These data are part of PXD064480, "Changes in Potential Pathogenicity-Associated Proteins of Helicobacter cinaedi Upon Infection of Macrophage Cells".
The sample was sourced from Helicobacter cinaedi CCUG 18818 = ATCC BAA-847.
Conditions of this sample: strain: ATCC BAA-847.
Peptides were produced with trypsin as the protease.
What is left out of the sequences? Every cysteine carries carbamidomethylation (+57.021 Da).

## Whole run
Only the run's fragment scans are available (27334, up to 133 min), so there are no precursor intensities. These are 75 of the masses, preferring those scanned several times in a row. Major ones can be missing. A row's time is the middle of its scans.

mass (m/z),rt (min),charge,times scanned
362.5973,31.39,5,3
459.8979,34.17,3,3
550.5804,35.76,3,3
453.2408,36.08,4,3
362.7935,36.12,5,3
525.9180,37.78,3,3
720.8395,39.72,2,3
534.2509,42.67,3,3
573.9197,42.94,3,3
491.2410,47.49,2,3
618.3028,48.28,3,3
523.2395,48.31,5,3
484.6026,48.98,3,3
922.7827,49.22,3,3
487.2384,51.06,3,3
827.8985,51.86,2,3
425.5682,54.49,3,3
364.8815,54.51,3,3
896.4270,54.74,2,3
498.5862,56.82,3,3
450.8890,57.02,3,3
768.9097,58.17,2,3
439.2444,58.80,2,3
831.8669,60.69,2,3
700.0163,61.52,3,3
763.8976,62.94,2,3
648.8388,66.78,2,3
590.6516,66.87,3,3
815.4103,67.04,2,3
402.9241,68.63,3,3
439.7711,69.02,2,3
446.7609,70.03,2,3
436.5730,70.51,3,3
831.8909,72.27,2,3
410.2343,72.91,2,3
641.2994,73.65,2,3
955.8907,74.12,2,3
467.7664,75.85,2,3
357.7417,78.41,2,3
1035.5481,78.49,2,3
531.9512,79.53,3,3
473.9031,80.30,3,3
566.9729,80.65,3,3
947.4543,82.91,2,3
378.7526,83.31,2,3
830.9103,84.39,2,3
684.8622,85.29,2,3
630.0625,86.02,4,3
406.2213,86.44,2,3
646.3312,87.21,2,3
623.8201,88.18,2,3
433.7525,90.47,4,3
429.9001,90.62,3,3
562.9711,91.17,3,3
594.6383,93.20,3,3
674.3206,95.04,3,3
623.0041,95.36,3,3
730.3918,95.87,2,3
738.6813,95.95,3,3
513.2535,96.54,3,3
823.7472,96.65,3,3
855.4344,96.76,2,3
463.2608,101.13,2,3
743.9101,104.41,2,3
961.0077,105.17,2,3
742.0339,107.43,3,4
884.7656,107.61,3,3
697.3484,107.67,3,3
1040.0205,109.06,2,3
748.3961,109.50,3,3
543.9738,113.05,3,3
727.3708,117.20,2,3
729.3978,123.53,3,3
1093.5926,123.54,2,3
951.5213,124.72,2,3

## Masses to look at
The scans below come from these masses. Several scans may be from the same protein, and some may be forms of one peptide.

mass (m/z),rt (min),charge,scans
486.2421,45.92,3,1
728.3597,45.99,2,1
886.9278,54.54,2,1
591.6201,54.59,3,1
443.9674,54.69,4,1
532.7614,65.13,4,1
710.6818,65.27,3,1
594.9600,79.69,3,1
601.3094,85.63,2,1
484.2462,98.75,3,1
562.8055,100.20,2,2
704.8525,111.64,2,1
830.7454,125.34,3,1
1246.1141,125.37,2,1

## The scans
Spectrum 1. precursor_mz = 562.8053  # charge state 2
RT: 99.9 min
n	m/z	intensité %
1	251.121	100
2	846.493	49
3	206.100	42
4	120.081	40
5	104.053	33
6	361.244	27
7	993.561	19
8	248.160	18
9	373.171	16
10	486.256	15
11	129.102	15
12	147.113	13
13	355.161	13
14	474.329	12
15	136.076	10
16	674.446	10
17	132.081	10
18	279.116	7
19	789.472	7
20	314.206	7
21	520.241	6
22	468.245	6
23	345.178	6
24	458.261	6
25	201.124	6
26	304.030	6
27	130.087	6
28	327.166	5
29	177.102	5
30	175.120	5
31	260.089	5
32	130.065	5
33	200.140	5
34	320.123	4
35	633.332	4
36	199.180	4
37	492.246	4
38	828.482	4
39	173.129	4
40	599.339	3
Interpretation: MFGDSLILTK
Certainty: 99%
Could also be: n/a
Protein: Oligoendopeptidase (pepF, A0AAI8QGY9)
Explained peaks: 147.113 (y1); 248.160 (y2); 361.244 (y3); 474.329 (y4); 674.446 (y6); 789.472 (y7); 846.493 (y8); 993.561 (y9); 279.116 (b2); 129.102 (y1-H2O); 130.087 (y1-NH3); 828.482 (y8-H2O); 251.121 (a2); 173.129 (SL-CO internal); 201.124 (SL internal); 260.089 (GDS internal); 314.206 (SLI internal); 320.123 (FGD internal); 373.171 (GDSL internal); 104.053 (imm. M); 120.081 (imm. F)

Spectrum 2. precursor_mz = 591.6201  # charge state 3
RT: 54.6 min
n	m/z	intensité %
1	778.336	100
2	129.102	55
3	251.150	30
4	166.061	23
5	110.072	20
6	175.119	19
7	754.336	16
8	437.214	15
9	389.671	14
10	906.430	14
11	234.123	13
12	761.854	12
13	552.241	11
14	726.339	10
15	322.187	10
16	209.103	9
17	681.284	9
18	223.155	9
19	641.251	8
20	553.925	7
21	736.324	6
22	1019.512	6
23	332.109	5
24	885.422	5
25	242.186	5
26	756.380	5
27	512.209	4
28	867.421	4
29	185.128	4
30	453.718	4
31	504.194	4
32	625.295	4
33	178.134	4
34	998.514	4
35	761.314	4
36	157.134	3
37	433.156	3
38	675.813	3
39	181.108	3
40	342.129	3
Interpretation: IHATSDELKPEDFDR
Certainty: 99%
Could also be: n/a
Protein: Oligoendopeptidase (pepF, A0AAI8QGY9)
Explained peaks: 175.119 (y1); 437.214 (y3); 552.241 (y4); 681.284 (y5); 778.336 (y6); 389.671 (y6++); 906.430 (y7); 453.718 (y7++); 1019.512 (y8); 675.813 (y11++); 726.339 (y12++); 761.854 (y13++); 553.925 (y14+++); 251.150 (b2); 322.187 (b3); 625.295 (b6); 754.336 (b7); 867.421 (b8); 761.314 (y6-NH3); 736.324 (b7-H2O); 223.155 (a2); 181.108 (HA-CO internal); 209.103 (HA internal); 242.186 (LK internal); 332.109 (SDE internal); 342.129 (PED internal); 433.156 (TSDE internal); 110.072 (imm. H)

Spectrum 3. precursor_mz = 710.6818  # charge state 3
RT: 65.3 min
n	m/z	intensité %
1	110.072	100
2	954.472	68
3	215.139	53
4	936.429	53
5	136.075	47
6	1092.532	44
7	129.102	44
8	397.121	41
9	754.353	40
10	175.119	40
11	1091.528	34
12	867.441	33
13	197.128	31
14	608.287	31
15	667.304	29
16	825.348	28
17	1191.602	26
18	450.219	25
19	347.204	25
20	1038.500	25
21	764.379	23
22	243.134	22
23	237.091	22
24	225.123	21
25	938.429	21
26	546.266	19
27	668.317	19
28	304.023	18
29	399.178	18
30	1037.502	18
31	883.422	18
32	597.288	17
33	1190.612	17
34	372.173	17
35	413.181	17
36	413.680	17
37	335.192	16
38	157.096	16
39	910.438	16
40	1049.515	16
Interpretation: GVAHYCHIVHSLSPMTYR at M+2
Certainty: 90%
Could also be: n/a
Protein: CDP-glycerol:poly(Glycerophosphate) glycerophosphotransferase (HCBAA847_0905, A0AAI8QGX6)
Explained peaks: 175.119 (y1); 754.353 (y6); 867.441 (y7); 954.472 (y8); 1091.528 (y9); 546.266 (y9++); 1190.612 (y10); 157.096 (b2); 825.348 (b7); 413.181 (b7++); 938.429 (b8); 1037.502 (b9); 129.102 (a2); 910.438 (a8); 110.072 (imm. H); 136.075 (imm. Y); 413.680 (b7++ M+1); 1038.500 (b9 M+1); 1092.532 (y9 M+1)

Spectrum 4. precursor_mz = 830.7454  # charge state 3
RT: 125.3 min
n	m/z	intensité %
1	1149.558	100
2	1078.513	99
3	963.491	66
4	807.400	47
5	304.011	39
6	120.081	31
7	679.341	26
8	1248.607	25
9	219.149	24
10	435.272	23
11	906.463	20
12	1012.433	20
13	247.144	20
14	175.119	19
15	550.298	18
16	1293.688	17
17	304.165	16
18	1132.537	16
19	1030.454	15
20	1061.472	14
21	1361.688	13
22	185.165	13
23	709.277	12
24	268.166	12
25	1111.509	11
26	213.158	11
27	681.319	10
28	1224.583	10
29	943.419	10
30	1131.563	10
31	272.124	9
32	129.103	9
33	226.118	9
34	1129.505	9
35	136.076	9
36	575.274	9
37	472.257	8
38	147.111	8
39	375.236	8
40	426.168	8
Interpretation: VFGVDYFDSVLVAN(+0.98)GVQEDFIR
Certainty: 99%
Could also be: n/a
Protein: CDP-glycerol:poly(Glycerophosphate) glycerophosphotransferase (HCBAA847_0905, A0AAI8QGX6)
Explained peaks: 175.119 (y1); 435.272 (y3); 550.298 (y4); 679.341 (y5); 807.400 (y6); 906.463 (y7); 963.491 (y8); 1078.513 (y9); 1149.558 (y10); 575.274 (y10++); 1248.607 (y11); 1361.688 (y12); 247.144 (b2); 304.165 (b3); 681.319 (b6); 943.419 (b8); 1030.454 (b9); 1129.505 (b10); 1061.472 (y9-NH3); 1132.537 (y10-NH3); 1012.433 (b9-H2O); 1111.509 (b10-H2O); 1224.583 (b11-H2O); 219.149 (a2); 185.165 (VL-CO internal); 213.158 (VL internal); 272.124 (GVD internal); 426.168 (DYF internal); 120.081 (imm. F); 136.076 (imm. Y)

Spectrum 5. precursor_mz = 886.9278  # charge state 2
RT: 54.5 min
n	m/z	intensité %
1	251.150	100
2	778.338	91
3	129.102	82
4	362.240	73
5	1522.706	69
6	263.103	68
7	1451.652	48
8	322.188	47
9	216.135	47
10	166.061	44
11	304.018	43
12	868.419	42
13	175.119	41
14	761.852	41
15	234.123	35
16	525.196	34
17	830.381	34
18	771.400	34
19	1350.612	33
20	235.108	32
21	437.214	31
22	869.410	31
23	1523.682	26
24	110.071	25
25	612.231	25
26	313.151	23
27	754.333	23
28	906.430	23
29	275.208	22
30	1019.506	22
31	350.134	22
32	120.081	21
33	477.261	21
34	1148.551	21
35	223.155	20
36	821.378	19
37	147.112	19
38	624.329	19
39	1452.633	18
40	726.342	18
Same neutral mass as scan 2, in a different charge state and at about the same time. Recurring here: scan 2's b7, y1, y3, y6, y7, y8, y12++ and y13++.
Interpretation: IHATSDELKPEDFDR
Certainty: 99%
Could also be: n/a
Protein: Oligoendopeptidase (pepF, A0AAI8QGY9)
Explained peaks: 175.119 (y1); 437.214 (y3); 778.338 (y6); 906.430 (y7); 1019.506 (y8); 1148.551 (y9); 1350.612 (y11); 1451.652 (y12); 726.342 (y12++); 1522.706 (y13); 761.852 (y13++); 830.381 (y14++); 251.150 (b2); 322.188 (b3); 754.333 (b7); 821.378 (y14-H2O++); 223.155 (a2); 235.108 (DF-CO internal); 263.103 (DF internal); 110.071 (imm. H); 120.081 (imm. F)

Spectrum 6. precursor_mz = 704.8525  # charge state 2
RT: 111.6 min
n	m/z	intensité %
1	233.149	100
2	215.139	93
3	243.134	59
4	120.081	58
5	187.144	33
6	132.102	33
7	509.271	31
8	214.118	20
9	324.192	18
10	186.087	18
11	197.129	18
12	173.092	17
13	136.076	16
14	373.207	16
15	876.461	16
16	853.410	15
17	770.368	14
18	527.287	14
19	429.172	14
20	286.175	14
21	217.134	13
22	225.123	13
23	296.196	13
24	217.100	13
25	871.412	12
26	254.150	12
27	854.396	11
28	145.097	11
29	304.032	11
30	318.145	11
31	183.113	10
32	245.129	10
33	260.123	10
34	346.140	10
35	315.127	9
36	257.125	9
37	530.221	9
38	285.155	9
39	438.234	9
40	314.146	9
Interpretation: ELVNAQDTFSATI
Certainty: 99%
Could also be: n/a
Protein: Oligoendopeptidase (pepF, A0AAI8QGY9)
Explained peaks: 132.102 (y1); 233.149 (y2); 243.134 (b2); 527.287 (b5); 770.368 (b7); 871.412 (b8); 286.175 (y3-H2O); 373.207 (y4-H2O); 225.123 (b2-H2O); 324.192 (b3-H2O); 438.234 (b4-H2O); 509.271 (b5-H2O); 853.410 (b8-H2O); 854.396 (b8-NH3); 215.139 (a2); 145.097 (AT-CO internal); 173.092 (AT internal); 186.087 (NA internal); 214.118 (VN internal); 260.123 (SAT internal); 285.155 (VNA internal); 314.146 (NAQ internal); 315.127 (AQD internal); 429.172 (NAQD internal); 120.081 (imm. F)

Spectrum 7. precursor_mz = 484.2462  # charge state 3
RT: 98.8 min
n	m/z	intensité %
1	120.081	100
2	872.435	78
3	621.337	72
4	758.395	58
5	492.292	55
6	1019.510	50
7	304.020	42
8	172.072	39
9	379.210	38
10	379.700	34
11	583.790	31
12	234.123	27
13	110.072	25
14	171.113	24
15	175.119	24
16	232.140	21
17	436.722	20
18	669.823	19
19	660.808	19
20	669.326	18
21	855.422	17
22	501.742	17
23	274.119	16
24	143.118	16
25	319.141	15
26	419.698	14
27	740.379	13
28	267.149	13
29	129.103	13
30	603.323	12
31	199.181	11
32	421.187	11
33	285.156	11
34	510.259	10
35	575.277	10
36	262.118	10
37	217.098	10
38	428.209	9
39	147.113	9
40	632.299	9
Interpretation: LGNFFNHELFGR
Certainty: 99%
Could also be: n/a
Protein: Phosphatidylglycerol--prolipoprotein diacylglyceryl transferase (lgt, A0AAI8MNX3)
Explained peaks: 175.119 (y1); 232.140 (y2); 379.210 (y3); 492.292 (y4); 621.337 (y5); 758.395 (y6); 379.700 (y6++); 872.435 (y7); 436.722 (y7++); 1019.510 (y8); 510.259 (y8++); 583.790 (y9++); 669.326 (y11++); 171.113 (b2); 285.156 (b3); 603.323 (y5-H2O); 740.379 (y6-H2O); 428.209 (y7-NH3++); 501.742 (y8-NH3++); 575.277 (y9-NH3++); 632.299 (y10-NH3++); 660.808 (y11-NH3++); 267.149 (b3-H2O); 143.118 (a2); 172.072 (GN internal); 234.123 (NF-CO internal); 262.118 (NF internal); 319.141 (GNF internal); 110.072 (imm. H); 120.081 (imm. F); 669.823 (y11++ M+1)

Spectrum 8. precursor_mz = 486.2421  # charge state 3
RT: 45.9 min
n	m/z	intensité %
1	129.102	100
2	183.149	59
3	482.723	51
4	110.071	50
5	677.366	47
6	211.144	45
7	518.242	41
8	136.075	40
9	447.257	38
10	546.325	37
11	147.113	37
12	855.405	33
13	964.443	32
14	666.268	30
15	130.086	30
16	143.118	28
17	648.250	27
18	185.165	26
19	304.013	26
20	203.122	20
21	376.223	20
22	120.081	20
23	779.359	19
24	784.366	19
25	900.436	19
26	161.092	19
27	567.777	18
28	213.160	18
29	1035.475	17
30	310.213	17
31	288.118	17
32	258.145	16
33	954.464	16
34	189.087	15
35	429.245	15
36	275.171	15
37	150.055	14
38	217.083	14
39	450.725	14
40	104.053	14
Interpretation: TSEALVAACKYDK at M+1
Certainty: 85%
Could also be: n/a
Protein: CDP-glycerol:poly(Glycerophosphate) glycerophosphotransferase (HCBAA847_0905, A0AAI8QGX6)
Explained peaks: 147.113 (y1); 784.366 (y6); 855.405 (y7); 954.464 (y8); 189.087 (b2); 129.102 (y1-H2O); 130.086 (y1-NH3); 161.092 (a2); 136.075 (imm. Y)

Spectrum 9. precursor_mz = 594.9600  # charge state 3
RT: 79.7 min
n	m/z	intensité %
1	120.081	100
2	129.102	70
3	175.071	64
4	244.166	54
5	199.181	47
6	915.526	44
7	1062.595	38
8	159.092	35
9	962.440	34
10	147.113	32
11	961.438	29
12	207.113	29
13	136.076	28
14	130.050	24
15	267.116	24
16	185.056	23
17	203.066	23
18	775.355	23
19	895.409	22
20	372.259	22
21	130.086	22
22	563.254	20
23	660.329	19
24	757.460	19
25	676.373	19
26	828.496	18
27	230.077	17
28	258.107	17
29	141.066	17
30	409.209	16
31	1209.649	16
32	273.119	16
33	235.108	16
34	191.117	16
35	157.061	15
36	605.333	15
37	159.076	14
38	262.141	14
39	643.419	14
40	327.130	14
Interpretation: EEN(+0.98)ERMFGDSLILTK
Certainty: 40%
Could also be: EENERMFGDSLILTK at M+1 (confidence 20%); AYNNQTIDCKVLESK (confidence 5%)
Protein: Oligoendopeptidase (pepF, A0AAI8QGY9), if the peptide is right
Explained peaks, assuming the first: 147.113 (y1); 129.102 (y1-H2O); 130.086 (y1-NH3); 828.496 (y8-H2O); 120.081 (imm. F)

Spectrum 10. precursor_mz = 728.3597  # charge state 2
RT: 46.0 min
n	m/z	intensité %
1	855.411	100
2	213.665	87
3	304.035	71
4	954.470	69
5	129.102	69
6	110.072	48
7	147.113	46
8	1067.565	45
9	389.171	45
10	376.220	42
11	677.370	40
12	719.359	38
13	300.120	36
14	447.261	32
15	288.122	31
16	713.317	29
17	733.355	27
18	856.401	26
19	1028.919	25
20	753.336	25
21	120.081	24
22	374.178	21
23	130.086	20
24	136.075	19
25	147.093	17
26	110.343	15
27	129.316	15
Interpretation: TSEALVAACKYDK
Certainty: 90%
Could also be: n/a
Protein: CDP-glycerol:poly(Glycerophosphate) glycerophosphotransferase (HCBAA847_0905, A0AAI8QGX6)
Explained peaks: 147.113 (y1); 713.317 (y5); 855.411 (y7); 954.470 (y8); 1067.565 (y9); 389.171 (b4); 129.102 (y1-H2O); 130.086 (y1-NH3); 300.120 (b3-H2O); 719.359 (parent-H2O++); 288.122 (SEA internal); 136.075 (imm. Y)

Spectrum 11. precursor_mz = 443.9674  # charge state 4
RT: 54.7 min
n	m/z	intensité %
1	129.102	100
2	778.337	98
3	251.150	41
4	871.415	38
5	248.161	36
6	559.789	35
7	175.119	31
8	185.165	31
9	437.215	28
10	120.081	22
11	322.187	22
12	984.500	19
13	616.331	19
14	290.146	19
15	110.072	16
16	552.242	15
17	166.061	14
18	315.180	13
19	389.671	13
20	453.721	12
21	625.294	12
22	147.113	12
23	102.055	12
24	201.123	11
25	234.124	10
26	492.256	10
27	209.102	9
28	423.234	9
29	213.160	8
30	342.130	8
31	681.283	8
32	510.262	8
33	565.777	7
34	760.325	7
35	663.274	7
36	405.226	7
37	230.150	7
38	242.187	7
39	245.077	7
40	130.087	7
The same neutral mass as scan 5, in a different charge state and at about the same time. The peaks in common include scan 5's b2, b3, y1, y3 and y6.
Interpretation: IHATSDELKPEDFDR
Certainty: 99%
Could also be: n/a
Protein: Oligoendopeptidase (pepF, A0AAI8QGY9)
Explained peaks: 175.119 (y1); 290.146 (y2); 437.215 (y3); 552.242 (y4); 681.283 (y5); 778.337 (y6); 389.671 (y6++); 453.721 (y7++); 251.150 (b2); 322.187 (b3); 423.234 (b4); 510.262 (b5); 625.294 (b6); 663.274 (y5-H2O); 760.325 (y6-H2O); 565.777 (y9-H2O++); 405.226 (b4-H2O); 492.256 (b5-H2O); 209.102 (HA internal); 242.187 (LK internal); 245.077 (DE internal); 342.130 (PED internal); 102.055 (imm. E); 110.072 (imm. H); 120.081 (imm. F)

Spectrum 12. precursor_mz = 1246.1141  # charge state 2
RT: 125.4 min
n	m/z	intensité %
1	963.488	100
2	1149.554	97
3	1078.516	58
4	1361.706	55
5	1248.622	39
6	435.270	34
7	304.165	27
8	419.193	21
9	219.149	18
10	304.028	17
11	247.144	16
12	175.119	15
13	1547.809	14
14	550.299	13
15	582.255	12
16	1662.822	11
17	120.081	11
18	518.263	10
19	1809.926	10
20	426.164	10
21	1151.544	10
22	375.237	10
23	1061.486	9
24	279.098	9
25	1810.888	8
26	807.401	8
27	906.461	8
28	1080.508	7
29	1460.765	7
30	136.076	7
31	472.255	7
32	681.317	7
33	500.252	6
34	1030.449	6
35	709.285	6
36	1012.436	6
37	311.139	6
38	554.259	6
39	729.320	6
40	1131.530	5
Interpretation: VFGVDYFDSVLVAN(+0.98)GVQEDFIR at M+1
Certainty: 90%
Could also be: n/a
Protein: CDP-glycerol:poly(Glycerophosphate) glycerophosphotransferase (HCBAA847_0905, A0AAI8QGX6)
Explained peaks: 175.119 (y1); 435.270 (y3); 550.299 (y4); 807.401 (y6); 906.461 (y7); 963.488 (y8); 1078.516 (y9); 1149.554 (y10); 1248.622 (y11); 1361.706 (y12); 1460.765 (y13); 1547.809 (y14); 1662.822 (y15); 1809.926 (y16); 247.144 (b2); 304.165 (b3); 518.263 (b5); 681.317 (b6); 1030.449 (b9); 1061.486 (y9-NH3); 1131.530 (y10-H2O); 500.252 (b5-H2O); 1012.436 (b9-H2O); 219.149 (a2); 279.098 (DY internal); 311.139 (YF internal); 419.193 (FGVD internal); 426.164 (DYF internal); 120.081 (imm. F); 136.076 (imm. Y)

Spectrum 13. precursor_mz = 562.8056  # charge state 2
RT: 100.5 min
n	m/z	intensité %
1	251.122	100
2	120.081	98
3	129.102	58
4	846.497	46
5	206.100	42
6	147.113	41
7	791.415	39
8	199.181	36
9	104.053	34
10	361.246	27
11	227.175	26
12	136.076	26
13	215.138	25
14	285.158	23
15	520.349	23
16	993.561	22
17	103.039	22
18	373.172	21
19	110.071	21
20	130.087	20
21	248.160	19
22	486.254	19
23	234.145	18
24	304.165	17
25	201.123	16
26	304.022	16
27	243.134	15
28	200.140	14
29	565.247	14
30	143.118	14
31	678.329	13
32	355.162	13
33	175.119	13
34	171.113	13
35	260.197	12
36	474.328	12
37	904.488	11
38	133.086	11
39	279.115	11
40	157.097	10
The same precursor as scan 1. Recurring here: scan 1's b2, y1, y2, y3, y4, y8 and y9.
Interpretation: MFGDSLILTK
Certainty: 99%
Could also be: n/a
Protein: Oligoendopeptidase (pepF, A0AAI8QGY9)
Explained peaks: 147.113 (y1); 248.160 (y2); 361.246 (y3); 474.328 (y4); 846.497 (y8); 993.561 (y9); 279.115 (b2); 129.102 (y1-H2O); 130.087 (y1-NH3); 251.122 (a2); 199.181 (LI-CO internal); 201.123 (SL internal); 215.138 (LT internal); 227.175 (LI internal); 373.172 (GDSL internal); 104.053 (imm. M); 120.081 (imm. F)

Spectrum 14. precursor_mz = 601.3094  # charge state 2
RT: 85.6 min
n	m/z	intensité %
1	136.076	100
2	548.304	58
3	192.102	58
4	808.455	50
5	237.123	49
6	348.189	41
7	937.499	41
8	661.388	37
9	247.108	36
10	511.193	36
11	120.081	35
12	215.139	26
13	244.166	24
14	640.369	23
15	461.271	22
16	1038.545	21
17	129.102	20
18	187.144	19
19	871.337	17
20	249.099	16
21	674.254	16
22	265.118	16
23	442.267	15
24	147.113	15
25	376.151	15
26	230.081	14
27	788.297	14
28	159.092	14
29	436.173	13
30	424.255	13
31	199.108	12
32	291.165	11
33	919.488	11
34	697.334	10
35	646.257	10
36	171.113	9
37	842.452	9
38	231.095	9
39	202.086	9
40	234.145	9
Interpretation: YTEFLSLGGSK
Certainty: 99%
Could also be: n/a
Protein: Oligoendopeptidase (pepF, A0AAI8QGY9)
Explained peaks: 147.113 (y1); 234.145 (y2); 291.165 (y3); 348.189 (y4); 461.271 (y5); 548.304 (y6); 661.388 (y7); 808.455 (y8); 937.499 (y9); 1038.545 (y10); 265.118 (b2); 129.102 (y1-H2O); 919.488 (y9-H2O); 247.108 (b2-H2O); 376.151 (b3-H2O); 237.123 (a2); 171.113 (LG internal); 120.081 (imm. F); 136.076 (imm. Y)

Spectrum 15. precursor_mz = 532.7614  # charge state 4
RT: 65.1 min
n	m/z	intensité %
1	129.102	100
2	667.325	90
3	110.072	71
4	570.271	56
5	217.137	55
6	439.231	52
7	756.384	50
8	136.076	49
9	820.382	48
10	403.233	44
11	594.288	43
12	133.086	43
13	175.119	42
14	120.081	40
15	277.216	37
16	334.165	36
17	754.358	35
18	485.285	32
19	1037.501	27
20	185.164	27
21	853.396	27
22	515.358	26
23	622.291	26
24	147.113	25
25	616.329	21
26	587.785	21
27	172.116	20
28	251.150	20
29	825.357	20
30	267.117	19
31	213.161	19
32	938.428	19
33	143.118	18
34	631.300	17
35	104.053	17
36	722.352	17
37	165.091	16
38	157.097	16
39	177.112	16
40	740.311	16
Interpretation: GVAHYCHIVHSLSPMTYR
Certainty: 99%
Could also be: n/a
Protein: CDP-glycerol:poly(Glycerophosphate) glycerophosphotransferase (HCBAA847_0905, A0AAI8QGX6)
Explained peaks: 175.119 (y1); 439.231 (y3); 570.271 (y4); 667.325 (y5); 334.165 (y5++); 754.358 (y6); 157.097 (b2); 825.357 (b7); 938.428 (b8); 1037.501 (b9); 587.785 (b10++); 631.300 (b11++); 622.291 (b11-H2O++); 722.352 (b13-H2O++); 129.102 (a2); 185.164 (IV-CO internal); 213.161 (IV internal); 251.150 (HI internal); 104.053 (imm. M); 110.072 (imm. H); 136.076 (imm. Y)

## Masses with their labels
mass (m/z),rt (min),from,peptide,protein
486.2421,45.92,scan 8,TSEALVAACKYDK at M+1,CDP-glycerol:poly(Glycerophosphate) glycerophosphotransferase (A0AAI8QGX6)
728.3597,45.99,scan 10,TSEALVAACKYDK,CDP-glycerol:poly(Glycerophosphate) glycerophosphotransferase (A0AAI8QGX6)
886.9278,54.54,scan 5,IHATSDELKPEDFDR,pepF
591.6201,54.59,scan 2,IHATSDELKPEDFDR,pepF
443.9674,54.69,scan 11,IHATSDELKPEDFDR,pepF
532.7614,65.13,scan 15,GVAHYCHIVHSLSPMTYR,CDP-glycerol:poly(Glycerophosphate) glycerophosphotransferase (A0AAI8QGX6)
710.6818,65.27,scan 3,GVAHYCHIVHSLSPMTYR at M+2,CDP-glycerol:poly(Glycerophosphate) glycerophosphotransferase (A0AAI8QGX6)
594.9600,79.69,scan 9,EEN(+0.98)ERMFGDSLILTK (only a guess),"pepF, if the peptide is right"
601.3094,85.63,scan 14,YTEFLSLGGSK,pepF
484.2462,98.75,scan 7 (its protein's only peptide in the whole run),LGNFFNHELFGR,lgt (rests on one peptide)
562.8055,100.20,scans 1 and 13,MFGDSLILTK,pepF
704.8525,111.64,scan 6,ELVNAQDTFSATI,pepF
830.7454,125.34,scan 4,VFGVDYFDSVLVAN(+0.98)GVQEDFIR,CDP-glycerol:poly(Glycerophosphate) glycerophosphotransferase (A0AAI8QGX6)
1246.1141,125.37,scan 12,VFGVDYFDSVLVAN(+0.98)GVQEDFIR at M+1,CDP-glycerol:poly(Glycerophosphate) glycerophosphotransferase (A0AAI8QGX6)

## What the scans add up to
- Scans 1, 2, 5, 6, 11, 13 and 14: 4 peptides of Oligoendopeptidase (pepF, A0AAI8QGY9). These scans cover residues 471-485, 494-503, 555-565 and 600-612 of its 612 residues. Scan 9 may belong here too.
- Scans 3, 4, 8, 10, 12 and 15: 3 peptides of CDP-glycerol:poly(Glycerophosphate) glycerophosphotransferase (HCBAA847_0905, A0AAI8QGX6). These scans cover residues 18-57 and 117-129 of its 381 residues.